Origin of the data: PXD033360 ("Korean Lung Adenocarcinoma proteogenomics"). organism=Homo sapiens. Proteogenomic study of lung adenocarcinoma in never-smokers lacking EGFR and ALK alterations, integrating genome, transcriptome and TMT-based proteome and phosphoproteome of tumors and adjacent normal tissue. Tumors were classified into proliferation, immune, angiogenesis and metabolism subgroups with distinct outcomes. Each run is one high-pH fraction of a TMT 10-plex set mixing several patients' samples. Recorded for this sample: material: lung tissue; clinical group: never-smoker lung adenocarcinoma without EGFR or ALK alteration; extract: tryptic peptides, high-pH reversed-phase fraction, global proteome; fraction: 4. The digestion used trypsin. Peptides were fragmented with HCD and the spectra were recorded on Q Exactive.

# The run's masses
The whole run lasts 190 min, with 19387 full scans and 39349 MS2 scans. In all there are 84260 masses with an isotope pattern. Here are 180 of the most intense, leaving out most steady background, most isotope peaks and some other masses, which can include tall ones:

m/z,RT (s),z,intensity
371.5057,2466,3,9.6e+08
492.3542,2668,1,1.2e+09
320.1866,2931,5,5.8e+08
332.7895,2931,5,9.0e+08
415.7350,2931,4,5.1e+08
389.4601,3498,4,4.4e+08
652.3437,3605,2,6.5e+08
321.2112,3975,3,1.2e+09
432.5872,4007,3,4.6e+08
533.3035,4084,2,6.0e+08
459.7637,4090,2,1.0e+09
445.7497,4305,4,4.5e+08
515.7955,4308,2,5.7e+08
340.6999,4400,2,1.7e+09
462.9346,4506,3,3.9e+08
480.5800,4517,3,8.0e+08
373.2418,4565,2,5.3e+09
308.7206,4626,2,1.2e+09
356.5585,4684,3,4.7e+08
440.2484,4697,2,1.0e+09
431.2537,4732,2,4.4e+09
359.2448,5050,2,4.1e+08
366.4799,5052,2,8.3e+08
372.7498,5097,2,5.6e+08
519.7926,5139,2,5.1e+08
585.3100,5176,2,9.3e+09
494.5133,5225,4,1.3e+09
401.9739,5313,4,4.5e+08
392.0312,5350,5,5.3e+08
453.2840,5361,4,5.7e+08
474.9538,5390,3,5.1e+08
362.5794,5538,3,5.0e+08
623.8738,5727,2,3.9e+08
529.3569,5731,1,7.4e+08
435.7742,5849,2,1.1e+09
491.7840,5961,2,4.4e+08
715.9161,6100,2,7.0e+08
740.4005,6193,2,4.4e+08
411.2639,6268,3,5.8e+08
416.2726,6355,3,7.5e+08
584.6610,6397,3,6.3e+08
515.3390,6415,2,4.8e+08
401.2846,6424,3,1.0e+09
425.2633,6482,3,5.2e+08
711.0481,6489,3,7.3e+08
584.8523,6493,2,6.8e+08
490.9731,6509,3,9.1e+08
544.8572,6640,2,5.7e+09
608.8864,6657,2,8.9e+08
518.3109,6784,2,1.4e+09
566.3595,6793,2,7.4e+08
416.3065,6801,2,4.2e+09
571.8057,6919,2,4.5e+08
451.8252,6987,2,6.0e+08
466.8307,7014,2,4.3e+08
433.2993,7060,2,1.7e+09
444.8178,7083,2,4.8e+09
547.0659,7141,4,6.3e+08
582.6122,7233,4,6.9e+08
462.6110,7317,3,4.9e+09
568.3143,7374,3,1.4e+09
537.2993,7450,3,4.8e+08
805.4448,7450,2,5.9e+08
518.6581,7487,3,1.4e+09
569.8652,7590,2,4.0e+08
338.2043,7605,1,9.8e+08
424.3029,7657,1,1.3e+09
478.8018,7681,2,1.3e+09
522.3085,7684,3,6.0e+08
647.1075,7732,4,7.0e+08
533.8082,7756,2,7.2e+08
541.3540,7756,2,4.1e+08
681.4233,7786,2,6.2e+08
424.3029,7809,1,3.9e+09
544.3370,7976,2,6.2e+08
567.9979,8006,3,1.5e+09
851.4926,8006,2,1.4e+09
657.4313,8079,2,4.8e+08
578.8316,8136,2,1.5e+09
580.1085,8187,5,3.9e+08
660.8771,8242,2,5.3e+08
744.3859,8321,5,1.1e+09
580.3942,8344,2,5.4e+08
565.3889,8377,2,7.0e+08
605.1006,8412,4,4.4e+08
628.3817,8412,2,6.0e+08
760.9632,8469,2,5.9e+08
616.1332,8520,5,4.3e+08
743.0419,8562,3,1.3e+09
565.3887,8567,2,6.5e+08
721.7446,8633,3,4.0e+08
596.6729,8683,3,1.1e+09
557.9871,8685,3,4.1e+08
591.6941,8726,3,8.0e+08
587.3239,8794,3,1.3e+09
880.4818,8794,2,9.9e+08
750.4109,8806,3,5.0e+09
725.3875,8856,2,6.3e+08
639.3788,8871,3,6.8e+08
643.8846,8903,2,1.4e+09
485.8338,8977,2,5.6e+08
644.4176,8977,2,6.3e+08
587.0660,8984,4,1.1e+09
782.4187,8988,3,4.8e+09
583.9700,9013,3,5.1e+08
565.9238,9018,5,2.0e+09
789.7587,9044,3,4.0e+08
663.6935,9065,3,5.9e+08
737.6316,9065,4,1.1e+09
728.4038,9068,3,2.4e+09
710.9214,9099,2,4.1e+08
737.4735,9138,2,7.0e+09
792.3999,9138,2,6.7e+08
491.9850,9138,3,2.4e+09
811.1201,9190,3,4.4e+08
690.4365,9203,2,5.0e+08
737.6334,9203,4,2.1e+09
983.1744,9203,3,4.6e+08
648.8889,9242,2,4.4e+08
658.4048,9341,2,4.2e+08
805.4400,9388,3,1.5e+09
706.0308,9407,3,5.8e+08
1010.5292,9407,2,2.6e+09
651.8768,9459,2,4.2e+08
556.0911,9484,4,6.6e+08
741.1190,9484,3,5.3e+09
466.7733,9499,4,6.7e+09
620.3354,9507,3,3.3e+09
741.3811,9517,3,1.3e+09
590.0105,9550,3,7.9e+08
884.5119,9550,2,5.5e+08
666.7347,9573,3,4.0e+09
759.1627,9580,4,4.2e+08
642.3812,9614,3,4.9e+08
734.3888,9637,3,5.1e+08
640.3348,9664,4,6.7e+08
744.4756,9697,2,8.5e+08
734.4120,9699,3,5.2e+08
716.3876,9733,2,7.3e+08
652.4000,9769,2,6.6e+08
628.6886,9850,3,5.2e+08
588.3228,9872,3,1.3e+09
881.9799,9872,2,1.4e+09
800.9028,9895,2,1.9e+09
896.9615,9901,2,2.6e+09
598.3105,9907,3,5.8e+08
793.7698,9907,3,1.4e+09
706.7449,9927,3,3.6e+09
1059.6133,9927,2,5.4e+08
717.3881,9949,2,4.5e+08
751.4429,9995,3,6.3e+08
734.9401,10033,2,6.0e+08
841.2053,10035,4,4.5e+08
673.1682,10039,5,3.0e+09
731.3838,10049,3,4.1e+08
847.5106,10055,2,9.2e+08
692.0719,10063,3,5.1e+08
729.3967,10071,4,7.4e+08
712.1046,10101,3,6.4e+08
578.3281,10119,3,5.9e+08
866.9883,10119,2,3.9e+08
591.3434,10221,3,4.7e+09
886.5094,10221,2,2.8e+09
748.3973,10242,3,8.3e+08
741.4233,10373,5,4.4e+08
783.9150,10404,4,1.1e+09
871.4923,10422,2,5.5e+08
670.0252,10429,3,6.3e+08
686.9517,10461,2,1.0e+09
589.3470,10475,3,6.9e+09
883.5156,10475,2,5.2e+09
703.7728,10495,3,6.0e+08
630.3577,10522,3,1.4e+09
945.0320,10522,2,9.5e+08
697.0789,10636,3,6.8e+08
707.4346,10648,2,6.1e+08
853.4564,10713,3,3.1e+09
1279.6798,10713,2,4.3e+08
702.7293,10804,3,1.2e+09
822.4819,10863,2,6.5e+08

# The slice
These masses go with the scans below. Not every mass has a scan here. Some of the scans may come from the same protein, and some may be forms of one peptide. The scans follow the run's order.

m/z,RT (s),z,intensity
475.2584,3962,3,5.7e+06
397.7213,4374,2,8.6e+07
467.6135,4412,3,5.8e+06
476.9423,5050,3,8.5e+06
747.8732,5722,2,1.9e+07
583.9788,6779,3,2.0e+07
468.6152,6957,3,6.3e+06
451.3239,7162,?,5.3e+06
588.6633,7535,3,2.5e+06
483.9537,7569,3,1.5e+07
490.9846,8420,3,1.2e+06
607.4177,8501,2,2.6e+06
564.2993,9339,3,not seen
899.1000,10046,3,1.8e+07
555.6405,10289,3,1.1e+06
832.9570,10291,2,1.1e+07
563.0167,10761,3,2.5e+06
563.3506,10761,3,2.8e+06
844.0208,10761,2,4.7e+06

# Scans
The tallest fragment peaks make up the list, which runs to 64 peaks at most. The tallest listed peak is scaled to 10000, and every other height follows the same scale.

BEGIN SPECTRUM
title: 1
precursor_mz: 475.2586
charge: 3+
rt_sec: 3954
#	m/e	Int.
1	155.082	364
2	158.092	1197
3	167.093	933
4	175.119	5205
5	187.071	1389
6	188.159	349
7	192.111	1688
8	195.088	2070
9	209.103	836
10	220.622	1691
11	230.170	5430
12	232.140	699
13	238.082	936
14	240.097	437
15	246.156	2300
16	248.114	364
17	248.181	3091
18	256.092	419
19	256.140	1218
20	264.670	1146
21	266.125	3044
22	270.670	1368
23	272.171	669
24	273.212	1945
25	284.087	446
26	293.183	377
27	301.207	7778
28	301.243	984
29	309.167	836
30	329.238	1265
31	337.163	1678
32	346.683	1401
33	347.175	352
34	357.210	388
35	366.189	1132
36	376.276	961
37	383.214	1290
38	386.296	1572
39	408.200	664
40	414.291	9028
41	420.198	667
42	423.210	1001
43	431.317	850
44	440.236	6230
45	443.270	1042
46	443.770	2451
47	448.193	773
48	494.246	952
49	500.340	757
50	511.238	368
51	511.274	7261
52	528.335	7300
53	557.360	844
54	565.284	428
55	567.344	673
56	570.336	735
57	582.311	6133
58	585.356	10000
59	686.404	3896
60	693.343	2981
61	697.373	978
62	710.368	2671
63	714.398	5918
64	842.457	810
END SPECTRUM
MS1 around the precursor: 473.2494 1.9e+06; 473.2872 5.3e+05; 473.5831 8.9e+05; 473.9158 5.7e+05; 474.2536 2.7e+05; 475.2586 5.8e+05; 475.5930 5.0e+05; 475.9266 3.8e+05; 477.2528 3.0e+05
Matches:
  [TMT6plex]-ALNGEQAAGHAR | near certain, 99%
Identified fragments:
| m/z | ion |
|---|---|
| 175.119 | y1 |
| 246.156 | y2 |
| 383.214 | y3 |
| 192.111 | y3(2+) |
| 440.236 | y4 |
| 220.622 | y4(2+) |
| 511.274 | y5 |
| 256.140 | y5(2+) |
| 582.311 | y6 |
| 710.368 | y7 |
| 301.207 | b1 |
| 414.291 | b2 |
| 528.335 | b3 |
| 585.356 | b4 |
| 714.398 | b5 |
| 842.457 | b6 |
| 158.092 | y1-NH3 |
| 366.189 | y3-NH3 |
| 423.210 | y4-NH3 |
| 494.246 | y5-NH3 |
| 565.284 | y6-NH3 |
| 693.343 | y7-NH3 |
| 347.175 | y7-NH3(2+) |
| 567.344 | b4-H2O |
| 697.373 | b5-NH3 |
| 273.212 | a1 |
| 386.296 | a2 |
| 500.340 | a3 |
| 557.360 | a4 |
| 686.404 | a5 |
| 167.093 | int(GH-CO) |
| 187.071 | int(GE) |
| 195.088 | int(GH) |
| 209.103 | int(HA) |
| 266.125 | int(AGH) |
| 337.163 | int(AAGH) |
| 230.170 | intact tag |

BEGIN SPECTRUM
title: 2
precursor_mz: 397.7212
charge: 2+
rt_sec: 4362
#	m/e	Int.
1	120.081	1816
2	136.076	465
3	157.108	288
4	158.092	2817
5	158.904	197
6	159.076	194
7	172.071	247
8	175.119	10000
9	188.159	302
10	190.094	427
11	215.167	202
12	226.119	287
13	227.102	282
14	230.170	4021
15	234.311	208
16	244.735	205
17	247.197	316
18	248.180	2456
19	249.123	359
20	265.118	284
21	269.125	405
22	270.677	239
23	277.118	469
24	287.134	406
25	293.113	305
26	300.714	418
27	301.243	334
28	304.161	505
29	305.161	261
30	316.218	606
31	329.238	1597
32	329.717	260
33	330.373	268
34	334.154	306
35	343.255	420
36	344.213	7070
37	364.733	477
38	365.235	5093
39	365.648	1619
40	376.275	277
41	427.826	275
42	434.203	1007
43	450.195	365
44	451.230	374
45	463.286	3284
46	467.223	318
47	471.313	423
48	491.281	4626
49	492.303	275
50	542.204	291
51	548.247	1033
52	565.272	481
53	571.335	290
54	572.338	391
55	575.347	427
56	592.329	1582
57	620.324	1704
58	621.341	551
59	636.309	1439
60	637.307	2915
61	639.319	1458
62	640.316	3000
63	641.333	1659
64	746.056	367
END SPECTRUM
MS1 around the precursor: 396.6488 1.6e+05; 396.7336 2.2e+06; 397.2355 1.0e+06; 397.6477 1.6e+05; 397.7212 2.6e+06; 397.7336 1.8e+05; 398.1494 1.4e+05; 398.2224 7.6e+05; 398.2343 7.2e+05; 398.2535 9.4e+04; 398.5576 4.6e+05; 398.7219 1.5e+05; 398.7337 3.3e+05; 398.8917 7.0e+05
Matches: unknown

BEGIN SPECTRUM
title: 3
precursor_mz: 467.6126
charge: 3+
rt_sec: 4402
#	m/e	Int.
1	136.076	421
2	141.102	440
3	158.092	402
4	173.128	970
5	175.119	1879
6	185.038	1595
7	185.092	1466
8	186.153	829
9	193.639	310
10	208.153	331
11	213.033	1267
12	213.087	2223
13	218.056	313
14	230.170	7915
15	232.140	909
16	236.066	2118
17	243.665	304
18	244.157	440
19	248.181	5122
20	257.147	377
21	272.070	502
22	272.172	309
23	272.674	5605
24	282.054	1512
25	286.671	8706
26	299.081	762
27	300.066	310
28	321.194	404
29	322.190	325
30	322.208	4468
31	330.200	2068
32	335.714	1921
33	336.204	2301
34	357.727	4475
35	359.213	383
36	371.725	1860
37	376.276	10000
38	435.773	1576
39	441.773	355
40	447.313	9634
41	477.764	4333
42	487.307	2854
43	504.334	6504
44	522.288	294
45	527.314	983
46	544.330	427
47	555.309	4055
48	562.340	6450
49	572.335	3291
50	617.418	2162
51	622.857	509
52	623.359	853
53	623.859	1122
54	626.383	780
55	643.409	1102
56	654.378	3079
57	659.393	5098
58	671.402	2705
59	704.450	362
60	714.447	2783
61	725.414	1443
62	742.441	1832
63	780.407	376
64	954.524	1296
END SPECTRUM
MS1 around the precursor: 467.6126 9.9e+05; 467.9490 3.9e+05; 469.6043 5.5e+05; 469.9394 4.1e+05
Matches:
  [TMT6plex]-VYHLPDAK[TMT6plex] | likely, 70%
Identified fragments:
| m/z | ion |
|---|---|
| 376.276 | y1 |
| 447.313 | y2 |
| 562.340 | y3 |
| 659.393 | y4 |
| 330.200 | y4(2+) |
| 742.441 | b4 |
| 371.725 | b4(2+) |
| 954.524 | b6 |
| 477.764 | b6(2+) |
| 544.330 | y3-H2O |
| 321.194 | y4-H2O(2+) |
| 714.447 | a4 |
| 136.076 | imm. Y |
| 230.170 | intact tag |

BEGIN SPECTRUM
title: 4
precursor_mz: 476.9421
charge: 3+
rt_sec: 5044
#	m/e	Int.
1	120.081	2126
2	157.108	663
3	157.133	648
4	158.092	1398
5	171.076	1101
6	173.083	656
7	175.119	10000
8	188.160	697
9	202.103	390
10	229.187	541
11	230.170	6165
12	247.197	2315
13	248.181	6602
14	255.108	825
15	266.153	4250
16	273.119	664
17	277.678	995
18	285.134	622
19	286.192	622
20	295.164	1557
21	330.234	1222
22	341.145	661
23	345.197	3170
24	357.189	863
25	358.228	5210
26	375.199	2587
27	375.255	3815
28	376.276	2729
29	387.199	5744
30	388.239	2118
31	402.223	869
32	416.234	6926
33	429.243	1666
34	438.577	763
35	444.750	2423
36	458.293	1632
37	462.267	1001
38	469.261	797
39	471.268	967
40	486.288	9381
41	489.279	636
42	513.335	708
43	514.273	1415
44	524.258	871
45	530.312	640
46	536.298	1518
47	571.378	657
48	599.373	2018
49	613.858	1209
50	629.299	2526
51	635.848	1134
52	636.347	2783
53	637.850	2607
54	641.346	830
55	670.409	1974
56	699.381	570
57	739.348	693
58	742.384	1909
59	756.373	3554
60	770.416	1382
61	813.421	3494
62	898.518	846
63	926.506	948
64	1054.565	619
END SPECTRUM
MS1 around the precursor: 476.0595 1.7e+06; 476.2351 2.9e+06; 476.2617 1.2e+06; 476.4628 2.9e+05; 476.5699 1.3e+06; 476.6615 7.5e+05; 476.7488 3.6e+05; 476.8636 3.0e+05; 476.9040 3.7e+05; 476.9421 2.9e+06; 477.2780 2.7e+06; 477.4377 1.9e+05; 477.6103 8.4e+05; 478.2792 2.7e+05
Matches:
  [TMT6plex]-QQIALDRAER | near certain, 99%
Identified fragments:
| m/z | ion |
|---|---|
| 175.119 | y1 |
| 375.199 | y3 |
| 266.153 | y4(2+) |
| 536.298 | y9(2+) |
| 358.228 | b1 |
| 486.288 | b2 |
| 599.373 | b3 |
| 670.409 | b4 |
| 898.518 | b6 |
| 157.108 | y1-H2O |
| 158.092 | y1-NH3 |
| 357.189 | y3-H2O |
| 514.273 | y4-NH3 |
| 629.299 | y5-NH3 |
| 742.384 | y6-NH3 |
| 813.421 | y7-NH3 |
| 926.506 | y8-NH3 |
| 1054.565 | y9-NH3 |
| 469.261 | b2-NH3 |
| 330.234 | a1 |
| 458.293 | a2 |
| 571.378 | a3 |
| 471.268 | parent-NH3(3+) |
| 230.170 | intact tag |
Looks chimeric with: [TMT6plex]-DAPQDFHPDR [z=3] - y3 387.199, b2 416.234, y4 524.258, b4 641.346, b5 756.373

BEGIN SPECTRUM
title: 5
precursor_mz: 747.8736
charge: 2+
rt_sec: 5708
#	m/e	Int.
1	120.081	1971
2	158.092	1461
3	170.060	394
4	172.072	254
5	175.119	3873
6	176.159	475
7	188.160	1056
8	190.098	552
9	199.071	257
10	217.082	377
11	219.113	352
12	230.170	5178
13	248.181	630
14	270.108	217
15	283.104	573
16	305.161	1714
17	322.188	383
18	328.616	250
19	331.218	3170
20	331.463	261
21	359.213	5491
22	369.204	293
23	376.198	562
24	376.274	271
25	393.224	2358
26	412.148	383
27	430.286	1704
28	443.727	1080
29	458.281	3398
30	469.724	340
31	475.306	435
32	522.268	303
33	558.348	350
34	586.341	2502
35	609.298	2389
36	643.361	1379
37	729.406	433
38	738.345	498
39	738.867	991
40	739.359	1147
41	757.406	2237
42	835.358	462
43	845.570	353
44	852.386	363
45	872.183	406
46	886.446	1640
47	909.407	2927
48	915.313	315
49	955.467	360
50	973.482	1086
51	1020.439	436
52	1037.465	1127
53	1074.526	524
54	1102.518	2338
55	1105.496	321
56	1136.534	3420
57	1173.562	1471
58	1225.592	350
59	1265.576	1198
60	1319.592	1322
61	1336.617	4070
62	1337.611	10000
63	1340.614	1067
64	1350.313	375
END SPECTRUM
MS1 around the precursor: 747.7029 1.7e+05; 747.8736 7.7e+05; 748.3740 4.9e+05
Matches:
  [TMT6plex]-EVQGNESEAFR | near certain, 99%
Identified fragments:
| m/z | ion |
|---|---|
| 175.119 | y1 |
| 322.188 | y2 |
| 393.224 | y3 |
| 522.268 | y4 |
| 609.298 | y5 |
| 738.345 | y6 |
| 852.386 | y7 |
| 909.407 | y8 |
| 1037.465 | y9 |
| 1136.534 | y10 |
| 359.213 | b1 |
| 458.281 | b2 |
| 586.341 | b3 |
| 643.361 | b4 |
| 757.406 | b5 |
| 886.446 | b6 |
| 973.482 | b7 |
| 1102.518 | b8 |
| 1173.562 | b9 |
| 158.092 | y1-NH3 |
| 305.161 | y2-NH3 |
| 376.198 | y3-NH3 |
| 835.358 | y7-NH3 |
| 1020.439 | y9-NH3 |
| 955.467 | b7-H2O |
| 331.218 | a1 |
| 430.286 | a2 |
| 558.348 | a3 |
| 729.406 | a5 |
| 1074.526 | a8 |
| 738.867 | parent-H2O(2+) |
| 739.359 | parent-NH3(2+) |
| 172.072 | int(GN) |
| 199.071 | int(ES-H2O) |
| 217.082 | int(ES) |
| 219.113 | int(AF) |
| 120.081 | imm. F |
| 230.170 | intact tag |

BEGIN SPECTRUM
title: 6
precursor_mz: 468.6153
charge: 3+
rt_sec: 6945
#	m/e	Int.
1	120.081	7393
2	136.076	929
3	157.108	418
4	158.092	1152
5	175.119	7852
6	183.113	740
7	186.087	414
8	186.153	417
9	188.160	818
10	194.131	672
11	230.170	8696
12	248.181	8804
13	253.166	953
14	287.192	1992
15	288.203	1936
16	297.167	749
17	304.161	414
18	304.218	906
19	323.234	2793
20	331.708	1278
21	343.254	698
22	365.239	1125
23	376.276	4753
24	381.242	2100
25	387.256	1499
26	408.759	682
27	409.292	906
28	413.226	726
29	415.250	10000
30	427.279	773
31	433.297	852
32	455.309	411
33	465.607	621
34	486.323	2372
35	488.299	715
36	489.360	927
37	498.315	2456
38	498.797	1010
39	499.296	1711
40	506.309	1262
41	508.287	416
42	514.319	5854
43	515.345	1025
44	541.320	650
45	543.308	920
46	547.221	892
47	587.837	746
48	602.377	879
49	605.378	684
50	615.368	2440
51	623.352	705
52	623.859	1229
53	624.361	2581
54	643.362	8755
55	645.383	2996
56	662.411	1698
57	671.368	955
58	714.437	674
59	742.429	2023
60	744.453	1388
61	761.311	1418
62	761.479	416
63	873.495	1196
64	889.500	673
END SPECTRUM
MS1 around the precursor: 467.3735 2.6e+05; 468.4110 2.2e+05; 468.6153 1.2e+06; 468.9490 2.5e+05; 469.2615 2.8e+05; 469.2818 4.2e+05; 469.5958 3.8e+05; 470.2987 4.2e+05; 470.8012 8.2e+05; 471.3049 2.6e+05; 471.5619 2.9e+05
Matches:
  [TMT6plex]-GQVEVFALRR | near certain, 99%
Identified fragments:
| m/z | ion |
|---|---|
| 175.119 | y1 |
| 515.345 | y4 |
| 662.411 | y5 |
| 331.708 | y5(2+) |
| 761.479 | y6 |
| 381.242 | y6(2+) |
| 287.192 | b1 |
| 415.250 | b2 |
| 514.319 | b3 |
| 643.362 | b4 |
| 742.429 | b5 |
| 889.500 | b6 |
| 615.368 | b9(2+) |
| 157.108 | y1-H2O |
| 158.092 | y1-NH3 |
| 427.279 | y3-NH3 |
| 498.315 | y4-NH3 |
| 645.383 | y5-NH3 |
| 744.453 | y6-NH3 |
| 873.495 | y7-NH3 |
| 387.256 | a2 |
| 486.323 | a3 |
| 714.437 | a5 |
| 488.299 | int(FALR) |
| 120.081 | imm. F |
| 230.170 | intact tag |

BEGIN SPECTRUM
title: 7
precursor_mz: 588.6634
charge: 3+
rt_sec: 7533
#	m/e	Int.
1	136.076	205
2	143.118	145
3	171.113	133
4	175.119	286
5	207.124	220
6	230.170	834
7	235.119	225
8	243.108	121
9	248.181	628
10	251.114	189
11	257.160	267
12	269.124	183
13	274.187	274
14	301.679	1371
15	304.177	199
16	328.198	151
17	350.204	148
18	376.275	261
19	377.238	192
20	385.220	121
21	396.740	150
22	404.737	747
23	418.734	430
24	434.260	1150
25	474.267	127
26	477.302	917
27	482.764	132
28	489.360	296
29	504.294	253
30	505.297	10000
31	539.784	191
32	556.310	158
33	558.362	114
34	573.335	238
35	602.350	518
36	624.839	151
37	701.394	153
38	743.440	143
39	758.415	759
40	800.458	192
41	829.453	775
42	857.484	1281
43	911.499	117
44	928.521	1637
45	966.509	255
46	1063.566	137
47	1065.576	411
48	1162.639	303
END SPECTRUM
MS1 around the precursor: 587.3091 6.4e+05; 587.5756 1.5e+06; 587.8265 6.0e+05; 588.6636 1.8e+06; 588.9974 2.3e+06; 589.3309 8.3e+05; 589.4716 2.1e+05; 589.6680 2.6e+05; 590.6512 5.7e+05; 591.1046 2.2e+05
Matches:
  [TMT6plex]-FGAPPHAGGGIGLERV | near certain, 99%
Identified fragments:
| m/z | ion |
|---|---|
| 274.187 | y2 |
| 573.335 | y5 |
| 743.440 | y7 |
| 800.458 | y8 |
| 857.484 | y9 |
| 928.521 | y10 |
| 1065.576 | y11 |
| 1162.639 | y12 |
| 377.238 | b1 |
| 434.260 | b2 |
| 505.297 | b3 |
| 602.350 | b4 |
| 418.734 | b6(2+) |
| 482.764 | b8(2+) |
| 539.784 | b10(2+) |
| 624.839 | b12(2+) |
| 257.160 | y2-NH3 |
| 385.220 | y3-H2O |
| 556.310 | y5-NH3 |
| 911.499 | y10-NH3 |
| 477.302 | a3 |
| 143.118 | int(GI-CO) |
| 171.113 | int(GI) |
| 207.124 | int(PH-CO) |
| 235.119 | int(PH) |
| 243.108 | int(AGGG) |
| 230.170 | intact tag |

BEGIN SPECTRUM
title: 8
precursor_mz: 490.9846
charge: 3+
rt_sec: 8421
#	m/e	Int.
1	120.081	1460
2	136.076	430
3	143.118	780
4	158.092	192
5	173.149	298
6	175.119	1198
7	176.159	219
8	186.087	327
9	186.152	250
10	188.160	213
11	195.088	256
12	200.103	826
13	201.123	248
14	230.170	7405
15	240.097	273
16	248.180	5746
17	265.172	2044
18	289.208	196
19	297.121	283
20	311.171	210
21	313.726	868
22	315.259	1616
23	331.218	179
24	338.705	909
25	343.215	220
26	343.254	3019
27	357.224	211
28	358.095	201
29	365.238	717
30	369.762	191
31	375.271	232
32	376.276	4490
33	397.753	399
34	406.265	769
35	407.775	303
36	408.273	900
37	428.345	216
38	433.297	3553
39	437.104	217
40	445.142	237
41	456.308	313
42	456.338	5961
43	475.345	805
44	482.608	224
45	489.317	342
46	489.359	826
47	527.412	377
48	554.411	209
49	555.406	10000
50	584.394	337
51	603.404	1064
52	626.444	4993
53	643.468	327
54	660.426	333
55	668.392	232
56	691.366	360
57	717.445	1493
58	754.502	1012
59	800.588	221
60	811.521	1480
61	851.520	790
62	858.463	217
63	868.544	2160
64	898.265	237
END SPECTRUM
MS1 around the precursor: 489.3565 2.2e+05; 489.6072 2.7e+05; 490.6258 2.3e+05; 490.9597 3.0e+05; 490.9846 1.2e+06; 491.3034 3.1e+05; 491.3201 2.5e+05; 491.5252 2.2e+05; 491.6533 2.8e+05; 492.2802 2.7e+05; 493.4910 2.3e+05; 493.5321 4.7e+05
Matches:
  [TMT6plex]-ILVAQGGLGGK[TMT6plex] | near certain, 99%
Identified fragments:
| m/z | ion |
|---|---|
| 376.276 | y1 |
| 433.297 | y2 |
| 603.404 | y4 |
| 660.426 | y5 |
| 717.445 | y6 |
| 343.254 | b1 |
| 456.338 | b2 |
| 555.406 | b3 |
| 626.444 | b4 |
| 754.502 | b5 |
| 811.521 | b6 |
| 868.544 | b7 |
| 851.520 | b7-NH3 |
| 315.259 | a1 |
| 428.345 | a2 |
| 527.412 | a3 |
| 158.092 | int(QG-CO) |
| 186.087 | int(QG) |
| 200.103 | int(AQ) |
| 230.170 | intact tag |

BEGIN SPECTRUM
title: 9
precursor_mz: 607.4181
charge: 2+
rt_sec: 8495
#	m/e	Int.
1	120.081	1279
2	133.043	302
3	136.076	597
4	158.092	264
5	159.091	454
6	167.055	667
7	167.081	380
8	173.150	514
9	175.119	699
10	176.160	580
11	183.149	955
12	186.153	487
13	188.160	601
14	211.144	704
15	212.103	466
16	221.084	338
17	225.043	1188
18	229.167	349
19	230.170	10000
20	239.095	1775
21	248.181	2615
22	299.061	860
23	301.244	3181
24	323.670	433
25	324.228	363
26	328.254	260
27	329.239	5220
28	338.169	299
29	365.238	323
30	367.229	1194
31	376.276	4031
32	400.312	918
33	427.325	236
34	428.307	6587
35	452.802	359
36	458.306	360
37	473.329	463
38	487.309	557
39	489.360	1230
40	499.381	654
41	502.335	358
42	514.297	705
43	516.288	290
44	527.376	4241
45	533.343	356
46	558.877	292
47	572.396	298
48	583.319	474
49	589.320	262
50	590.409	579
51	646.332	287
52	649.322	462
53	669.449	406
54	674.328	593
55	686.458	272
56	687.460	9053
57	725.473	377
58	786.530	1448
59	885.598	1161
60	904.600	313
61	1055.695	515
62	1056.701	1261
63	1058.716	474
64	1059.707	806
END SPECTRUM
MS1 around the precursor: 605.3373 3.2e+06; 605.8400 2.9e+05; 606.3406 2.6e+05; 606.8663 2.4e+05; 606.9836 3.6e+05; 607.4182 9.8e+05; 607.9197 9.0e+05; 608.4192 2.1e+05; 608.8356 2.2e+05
Matches:
  [TMT6plex]-VVVPTLK[TMT6plex] | near certain, 99%
Identified fragments:
| m/z | ion |
|---|---|
| 376.276 | y1 |
| 489.360 | y2 |
| 590.409 | y3 |
| 687.460 | y4 |
| 786.530 | y5 |
| 885.598 | y6 |
| 329.239 | b1 |
| 428.307 | b2 |
| 527.376 | b3 |
| 725.473 | b5 |
| 572.396 | y3-H2O |
| 669.449 | y4-H2O |
| 301.244 | a1 |
| 400.312 | a2 |
| 499.381 | a3 |
| 230.170 | intact tag |

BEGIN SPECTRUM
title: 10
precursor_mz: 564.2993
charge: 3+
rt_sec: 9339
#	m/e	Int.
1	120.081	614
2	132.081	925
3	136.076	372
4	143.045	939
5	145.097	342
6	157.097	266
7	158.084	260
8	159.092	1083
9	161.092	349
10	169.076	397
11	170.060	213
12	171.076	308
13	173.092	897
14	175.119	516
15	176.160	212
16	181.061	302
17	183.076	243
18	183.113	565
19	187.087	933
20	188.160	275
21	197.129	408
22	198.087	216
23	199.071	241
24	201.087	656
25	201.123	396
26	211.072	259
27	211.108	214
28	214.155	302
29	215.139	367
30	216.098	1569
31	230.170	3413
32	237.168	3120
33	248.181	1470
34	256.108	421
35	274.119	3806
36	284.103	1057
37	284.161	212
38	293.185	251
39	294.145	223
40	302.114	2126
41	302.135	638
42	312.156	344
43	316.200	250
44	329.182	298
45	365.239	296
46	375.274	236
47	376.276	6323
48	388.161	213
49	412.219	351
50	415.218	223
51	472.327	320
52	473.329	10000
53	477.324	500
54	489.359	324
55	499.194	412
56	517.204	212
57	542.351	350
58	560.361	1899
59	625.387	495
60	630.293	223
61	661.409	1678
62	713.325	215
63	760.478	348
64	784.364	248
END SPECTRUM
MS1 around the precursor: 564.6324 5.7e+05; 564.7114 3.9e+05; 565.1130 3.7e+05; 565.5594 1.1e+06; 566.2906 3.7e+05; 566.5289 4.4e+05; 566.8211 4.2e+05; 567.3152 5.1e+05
Matches:
  DWSQITAEVTSPK[TMT6plex] | near certain, 99%
Identified fragments:
| m/z | ion |
|---|---|
| 376.276 | y1 |
| 473.329 | y2 |
| 237.168 | y2(2+) |
| 560.361 | y3 |
| 661.409 | y4 |
| 760.478 | y5 |
| 302.114 | b2 |
| 517.204 | b4 |
| 630.293 | b5 |
| 542.351 | y3-H2O |
| 284.103 | b2-H2O |
| 499.194 | b4-H2O |
| 713.325 | b6-H2O |
| 784.364 | b7-H2O |
| 274.119 | a2 |
| 145.097 | int(TA-CO) |
| 173.092 | int(TA) |
| 183.076 | int(AE-H2O) |
| 183.113 | int(VT-H2O) |
| 197.129 | int(IT-H2O) |
| 198.087 | int(SQ-H2O) |
| 201.087 | int(AE) |
| 201.123 | int(VT) |
| 215.139 | int(IT) |
| 216.098 | int(SQ) |
| 302.135 | int(TAE) |
| 329.182 | int(SQI) |
| 415.218 | int(ITAE) |
| 159.092 | imm. W |
| 230.170 | intact tag |

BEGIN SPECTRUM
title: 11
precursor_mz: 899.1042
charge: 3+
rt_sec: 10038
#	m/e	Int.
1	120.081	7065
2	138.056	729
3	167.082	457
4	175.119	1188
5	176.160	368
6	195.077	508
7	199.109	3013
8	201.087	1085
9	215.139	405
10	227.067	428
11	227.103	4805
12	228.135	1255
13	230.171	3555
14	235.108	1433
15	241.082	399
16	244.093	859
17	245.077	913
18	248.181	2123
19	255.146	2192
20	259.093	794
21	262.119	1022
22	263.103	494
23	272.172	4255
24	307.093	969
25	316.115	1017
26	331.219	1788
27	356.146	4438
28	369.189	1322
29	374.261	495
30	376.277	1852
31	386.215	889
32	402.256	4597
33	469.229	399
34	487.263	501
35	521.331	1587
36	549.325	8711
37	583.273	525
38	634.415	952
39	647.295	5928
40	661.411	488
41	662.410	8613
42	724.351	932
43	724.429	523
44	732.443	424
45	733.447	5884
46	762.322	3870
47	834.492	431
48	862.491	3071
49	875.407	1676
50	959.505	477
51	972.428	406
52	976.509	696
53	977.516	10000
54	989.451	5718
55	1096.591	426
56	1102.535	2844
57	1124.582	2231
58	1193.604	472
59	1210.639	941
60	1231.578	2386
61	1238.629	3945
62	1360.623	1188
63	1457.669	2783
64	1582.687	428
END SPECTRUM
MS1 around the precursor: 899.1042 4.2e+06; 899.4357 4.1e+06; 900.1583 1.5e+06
Matches:
  [TMT6plex]-TAFLAEDFNPEEINLDC[Carbamidomethyl]TNPR | near certain, 99%
Identified fragments:
| m/z | ion |
|---|---|
| 175.119 | y1 |
| 272.172 | y2 |
| 386.215 | y3 |
| 487.263 | y4 |
| 647.295 | y5 |
| 762.322 | y6 |
| 875.407 | y7 |
| 989.451 | y8 |
| 1102.535 | y9 |
| 1231.578 | y10 |
| 1360.623 | y11 |
| 1457.669 | y12 |
| 331.219 | b1 |
| 402.256 | b2 |
| 549.325 | b3 |
| 662.410 | b4 |
| 733.447 | b5 |
| 862.491 | b6 |
| 977.516 | b7 |
| 1124.582 | b8 |
| 1238.629 | b9 |
| 255.146 | y2-NH3 |
| 369.189 | y3-NH3 |
| 972.428 | y8-NH3 |
| 959.505 | b7-H2O |
| 374.261 | a2 |
| 521.331 | a3 |
| 634.415 | a4 |
| 834.492 | a6 |
| 1096.591 | a8 |
| 1210.639 | a9 |
| 199.109 | int(PE-CO) |
| 201.087 | int(AE) |
| 227.067 | int(ED-H2O) |
| 227.103 | int(PE) |
| 228.135 | int(IN) |
| 235.108 | int(DF-CO) |
| 241.082 | int(EE-H2O) |
| 245.077 | int(ED) |
| 259.093 | int(EE) |
| 262.119 | int(FN) |
| 263.103 | int(DF) |
| 316.115 | int(AED) |
| 356.146 | int(PEE) |
| 469.229 | int(PEEI) |
| 583.273 | int(PEEIN) |
| 120.081 | imm. F |
| 230.171 | intact tag |

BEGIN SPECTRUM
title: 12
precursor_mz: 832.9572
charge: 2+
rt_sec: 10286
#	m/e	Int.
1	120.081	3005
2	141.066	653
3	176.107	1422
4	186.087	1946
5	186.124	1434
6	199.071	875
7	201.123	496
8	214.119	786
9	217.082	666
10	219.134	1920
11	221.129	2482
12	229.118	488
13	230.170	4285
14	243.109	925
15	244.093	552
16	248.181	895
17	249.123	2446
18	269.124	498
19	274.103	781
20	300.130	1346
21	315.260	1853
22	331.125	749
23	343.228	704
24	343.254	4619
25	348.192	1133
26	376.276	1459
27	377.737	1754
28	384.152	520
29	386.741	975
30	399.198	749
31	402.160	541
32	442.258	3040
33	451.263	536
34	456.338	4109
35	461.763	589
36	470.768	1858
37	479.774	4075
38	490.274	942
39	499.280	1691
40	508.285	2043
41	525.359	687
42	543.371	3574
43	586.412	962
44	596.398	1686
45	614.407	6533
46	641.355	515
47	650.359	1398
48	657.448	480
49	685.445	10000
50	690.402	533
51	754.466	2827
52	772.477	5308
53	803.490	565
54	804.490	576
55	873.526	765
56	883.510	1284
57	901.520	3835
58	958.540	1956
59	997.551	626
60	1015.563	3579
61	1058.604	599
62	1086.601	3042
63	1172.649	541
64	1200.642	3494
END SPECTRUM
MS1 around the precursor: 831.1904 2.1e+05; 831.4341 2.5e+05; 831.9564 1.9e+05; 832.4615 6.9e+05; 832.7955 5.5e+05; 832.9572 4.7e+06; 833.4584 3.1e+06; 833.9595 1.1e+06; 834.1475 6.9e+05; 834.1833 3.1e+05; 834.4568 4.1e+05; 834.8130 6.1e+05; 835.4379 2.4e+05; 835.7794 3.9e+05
Matches:
  [TMT6plex]-IISAASEGGANVFTV | near certain, 99%
Identified fragments:
| m/z | ion |
|---|---|
| 219.134 | y2 |
| 343.254 | b1 |
| 456.338 | b2 |
| 543.371 | b3 |
| 614.407 | b4 |
| 685.445 | b5 |
| 772.477 | b6 |
| 901.520 | b7 |
| 958.540 | b8 |
| 1015.563 | b9 |
| 1086.601 | b10 |
| 1200.642 | b11 |
| 201.123 | y2-H2O |
| 348.192 | y3-H2O |
| 525.359 | b3-H2O |
| 596.398 | b4-H2O |
| 754.466 | b6-H2O |
| 883.510 | b7-H2O |
| 997.551 | b9-H2O |
| 315.260 | a1 |
| 586.412 | a4 |
| 657.448 | a5 |
| 873.526 | a7 |
| 1058.604 | a10 |
| 1172.649 | a11 |
| 186.087 | int(AN) |
| 186.124 | int(NV-CO) |
| 199.071 | int(SE-H2O) |
| 214.119 | int(NV) |
| 217.082 | int(SE) |
| 221.129 | int(FT-CO) |
| 243.109 | int(GAN) |
| 244.093 | int(EGG) |
| 249.123 | int(FT) |
| 274.103 | int(SEG) |
| 300.130 | int(GGAN) |
| 331.125 | int(SEGG) |
| 120.081 | imm. F |
| 230.170 | intact tag |

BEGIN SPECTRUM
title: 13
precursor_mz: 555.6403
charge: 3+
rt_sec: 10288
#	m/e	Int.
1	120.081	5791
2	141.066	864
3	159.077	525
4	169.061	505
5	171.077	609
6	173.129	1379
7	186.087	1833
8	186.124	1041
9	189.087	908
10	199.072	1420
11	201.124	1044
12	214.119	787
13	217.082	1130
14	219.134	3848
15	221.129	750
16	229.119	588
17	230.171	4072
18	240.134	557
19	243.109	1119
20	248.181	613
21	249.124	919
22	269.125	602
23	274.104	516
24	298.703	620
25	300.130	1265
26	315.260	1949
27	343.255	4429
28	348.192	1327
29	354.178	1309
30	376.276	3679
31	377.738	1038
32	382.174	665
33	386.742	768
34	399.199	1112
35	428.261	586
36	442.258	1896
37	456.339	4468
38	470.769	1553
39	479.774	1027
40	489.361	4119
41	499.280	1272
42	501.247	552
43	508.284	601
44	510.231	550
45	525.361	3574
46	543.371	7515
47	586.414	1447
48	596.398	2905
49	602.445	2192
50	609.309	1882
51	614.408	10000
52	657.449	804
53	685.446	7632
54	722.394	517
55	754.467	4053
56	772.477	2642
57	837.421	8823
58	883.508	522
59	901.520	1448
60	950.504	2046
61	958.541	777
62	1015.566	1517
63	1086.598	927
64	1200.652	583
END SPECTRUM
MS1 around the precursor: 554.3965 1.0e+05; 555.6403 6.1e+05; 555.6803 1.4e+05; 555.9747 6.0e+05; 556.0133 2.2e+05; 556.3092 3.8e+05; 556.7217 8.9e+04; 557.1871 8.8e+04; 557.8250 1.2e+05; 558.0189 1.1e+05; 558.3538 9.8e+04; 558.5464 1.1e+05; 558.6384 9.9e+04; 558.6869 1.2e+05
The same neutral mass as scan 12, at another charge and at about the same time. Shared peaks include that scan's b5, b6, b7, b8, b9, b10, b11 and y2.
Matches:
  [TMT6plex]-IISAASEGGANVFTV | near certain, 99%
Identified fragments:
| m/z | ion |
|---|---|
| 219.134 | y2 |
| 343.255 | b1 |
| 456.339 | b2 |
| 543.371 | b3 |
| 614.408 | b4 |
| 685.446 | b5 |
| 772.477 | b6 |
| 901.520 | b7 |
| 958.541 | b8 |
| 1015.566 | b9 |
| 1086.598 | b10 |
| 1200.652 | b11 |
| 201.124 | y2-H2O |
| 348.192 | y3-H2O |
| 525.361 | b3-H2O |
| 596.398 | b4-H2O |
| 754.467 | b6-H2O |
| 883.508 | b7-H2O |
| 315.260 | a1 |
| 586.414 | a4 |
| 657.449 | a5 |
| 141.066 | int(SA-H2O) |
| 159.077 | int(SA) |
| 186.087 | int(AN) |
| 186.124 | int(NV-CO) |
| 189.087 | int(SE-CO) |
| 199.072 | int(SE-H2O) |
| 214.119 | int(NV) |
| 217.082 | int(SE) |
| 221.129 | int(FT-CO) |
| 243.109 | int(GAN) |
| 249.124 | int(FT) |
| 274.104 | int(SEG) |
| 300.130 | int(GGAN) |
| 120.081 | imm. F |
| 230.171 | intact tag |

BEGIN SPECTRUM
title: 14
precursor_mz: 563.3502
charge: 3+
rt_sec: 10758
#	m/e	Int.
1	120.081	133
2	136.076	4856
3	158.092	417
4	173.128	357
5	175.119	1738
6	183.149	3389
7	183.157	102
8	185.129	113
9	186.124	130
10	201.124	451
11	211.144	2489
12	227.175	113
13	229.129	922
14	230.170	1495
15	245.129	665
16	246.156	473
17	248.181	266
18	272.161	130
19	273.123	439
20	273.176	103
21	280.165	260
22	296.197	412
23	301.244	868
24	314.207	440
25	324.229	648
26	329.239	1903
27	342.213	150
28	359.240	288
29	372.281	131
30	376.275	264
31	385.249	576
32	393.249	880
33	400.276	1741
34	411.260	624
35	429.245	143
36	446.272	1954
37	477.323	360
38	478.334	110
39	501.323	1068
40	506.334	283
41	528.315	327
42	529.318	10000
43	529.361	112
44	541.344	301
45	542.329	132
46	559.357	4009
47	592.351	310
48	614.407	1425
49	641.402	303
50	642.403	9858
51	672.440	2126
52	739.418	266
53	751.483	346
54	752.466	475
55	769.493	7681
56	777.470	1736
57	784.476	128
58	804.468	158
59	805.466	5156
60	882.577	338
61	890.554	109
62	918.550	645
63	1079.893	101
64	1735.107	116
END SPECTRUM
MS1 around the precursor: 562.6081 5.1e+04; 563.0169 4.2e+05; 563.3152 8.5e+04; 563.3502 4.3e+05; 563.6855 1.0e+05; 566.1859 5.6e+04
Matches:
  [TMT6plex]-VAELYLPLLSIAR isolated at M+1 | near certain, 99%
Identified fragments:
| m/z | ion |
|---|---|
| 175.119 | y1 |
| 246.156 | y2 |
| 359.240 | y3 |
| 446.272 | y4 |
| 559.357 | y5 |
| 672.440 | y6 |
| 769.493 | y7 |
| 385.249 | y7(2+) |
| 882.577 | y8 |
| 329.239 | b1 |
| 400.276 | b2 |
| 529.318 | b3 |
| 642.403 | b4 |
| 805.466 | b5 |
| 918.550 | b6 |
| 158.092 | y1-NH3 |
| 229.129 | y2-NH3 |
| 342.213 | y3-NH3 |
| 429.245 | y4-NH3 |
| 541.344 | y5-H2O |
| 542.329 | y5-NH3 |
| 751.483 | y7-H2O |
| 752.466 | y7-NH3 |
| 301.244 | a1 |
| 372.281 | a2 |
| 501.323 | a3 |
| 614.407 | a4 |
| 777.470 | a5 |
| 890.554 | a6 |
| 173.128 | int(LS-CO) |
| 183.149 | int(LP-CO) |
| 185.129 | int(IA) |
| 201.124 | int(LS) |
| 211.144 | int(LP) |
| 227.175 | int(LL) |
| 272.161 | int(SIA) |
| 296.197 | int(LLS-H2O) |
| 314.207 | int(LLS) |
| 324.229 | int(LPL) |
| 411.260 | int(PLLS) |
| 136.076 | imm. Y |
| 230.170 | intact tag |

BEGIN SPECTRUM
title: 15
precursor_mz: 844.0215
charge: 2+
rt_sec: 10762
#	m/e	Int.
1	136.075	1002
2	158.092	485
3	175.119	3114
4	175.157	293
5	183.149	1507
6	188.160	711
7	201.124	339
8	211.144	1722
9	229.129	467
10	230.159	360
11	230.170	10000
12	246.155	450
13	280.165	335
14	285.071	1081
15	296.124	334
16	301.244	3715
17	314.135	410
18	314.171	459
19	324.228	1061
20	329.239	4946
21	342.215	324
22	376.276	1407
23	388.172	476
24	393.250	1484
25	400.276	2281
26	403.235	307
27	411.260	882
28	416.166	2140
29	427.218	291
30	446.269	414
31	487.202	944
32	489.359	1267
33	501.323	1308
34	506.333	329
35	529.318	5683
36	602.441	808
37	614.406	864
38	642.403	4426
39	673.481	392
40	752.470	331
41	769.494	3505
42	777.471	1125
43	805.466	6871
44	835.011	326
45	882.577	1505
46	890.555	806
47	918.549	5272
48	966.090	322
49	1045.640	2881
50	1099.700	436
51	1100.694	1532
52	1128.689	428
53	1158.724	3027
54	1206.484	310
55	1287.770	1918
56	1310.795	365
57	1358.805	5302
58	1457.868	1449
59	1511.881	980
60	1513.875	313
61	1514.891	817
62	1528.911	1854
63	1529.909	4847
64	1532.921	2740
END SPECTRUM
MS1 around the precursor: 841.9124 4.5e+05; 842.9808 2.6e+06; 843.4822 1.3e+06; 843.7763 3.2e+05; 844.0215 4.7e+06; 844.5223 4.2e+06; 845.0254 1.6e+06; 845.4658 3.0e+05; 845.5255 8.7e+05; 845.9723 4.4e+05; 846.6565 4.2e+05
Matches:
  [TMT6plex]-VAELYLPLLSIAR | near certain, 99%
Identified fragments:
| m/z | ion |
|---|---|
| 175.119 | y1 |
| 246.155 | y2 |
| 446.269 | y4 |
| 769.494 | y7 |
| 882.577 | y8 |
| 1045.640 | y9 |
| 1158.724 | y10 |
| 1287.770 | y11 |
| 1358.805 | y12 |
| 329.239 | b1 |
| 400.276 | b2 |
| 529.318 | b3 |
| 642.403 | b4 |
| 805.466 | b5 |
| 918.549 | b6 |
| 1128.689 | b8 |
| 158.092 | y1-NH3 |
| 229.129 | y2-NH3 |
| 342.215 | y3-NH3 |
| 752.470 | y7-NH3 |
| 1310.795 | b10-H2O |
| 301.244 | a1 |
| 501.323 | a3 |
| 614.406 | a4 |
| 777.471 | a5 |
| 890.555 | a6 |
| 1100.694 | a8 |
| 835.011 | parent-H2O(2+) |
| 183.149 | int(LP-CO) |
| 201.124 | int(LS) |
| 211.144 | int(LP) |
| 314.171 | int(AEL) |
| 324.228 | int(LPL) |
| 411.260 | int(PLLS) |
| 136.075 | imm. Y |
| 230.170 | intact tag |

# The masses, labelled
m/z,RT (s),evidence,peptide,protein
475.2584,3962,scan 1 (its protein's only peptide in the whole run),[TMT6plex]-ALNGEQAAGHAR,SIPA1 (rests on one peptide)
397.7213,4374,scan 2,unlabelled,-
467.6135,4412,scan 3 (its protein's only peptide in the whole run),[TMT6plex]-VYHLPDAK[TMT6plex] (uncertain),"ERCC4, if the peptide is right (rests on one peptide)"
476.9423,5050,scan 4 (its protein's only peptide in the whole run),[TMT6plex]-QQIALDRAER,UBXN4 (rests on one peptide)
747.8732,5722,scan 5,[TMT6plex]-EVQGNESEAFR,VIL1
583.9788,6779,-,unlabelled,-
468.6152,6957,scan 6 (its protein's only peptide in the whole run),[TMT6plex]-GQVEVFALRR,GRWD1 (rests on one peptide)
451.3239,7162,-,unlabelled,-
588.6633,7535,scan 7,[TMT6plex]-FGAPPHAGGGIGLERV,DARS1
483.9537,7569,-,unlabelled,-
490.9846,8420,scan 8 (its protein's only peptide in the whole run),[TMT6plex]-ILVAQGGLGGK[TMT6plex],GTPBP10 (rests on one peptide)
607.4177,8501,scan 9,[TMT6plex]-VVVPTLK[TMT6plex],ARHGEF5
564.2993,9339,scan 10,DWSQITAEVTSPK[TMT6plex],VIL1
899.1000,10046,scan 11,[TMT6plex]-TAFLAEDFNPEEINLDC[Carbamidomethyl]TNPR,RABL3
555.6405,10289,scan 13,[TMT6plex]-IISAASEGGANVFTV,DARS1
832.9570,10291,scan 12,[TMT6plex]-IISAASEGGANVFTV,DARS1
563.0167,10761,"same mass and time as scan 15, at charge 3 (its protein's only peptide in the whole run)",[TMT6plex]-VAELYLPLLSIAR,DOCK6 (rests on one peptide)
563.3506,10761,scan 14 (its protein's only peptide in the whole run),[TMT6plex]-VAELYLPLLSIAR isolated at M+1,DOCK6 (rests on one peptide)
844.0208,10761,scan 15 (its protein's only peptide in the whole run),[TMT6plex]-VAELYLPLLSIAR,DOCK6 (rests on one peptide)

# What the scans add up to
- Scans 5 and 10: 2 peptides of Villin-1 (VIL1, P09327). These scans cover residues 98-108 and 737-749 of its 827 residues.
- Scans 7, 12 and 13: 2 peptides of Aspartate--tRNA ligase, cytoplasmic (DARS1, P14868). These scans cover residues 223-237 and 461-476 of its 501 residues.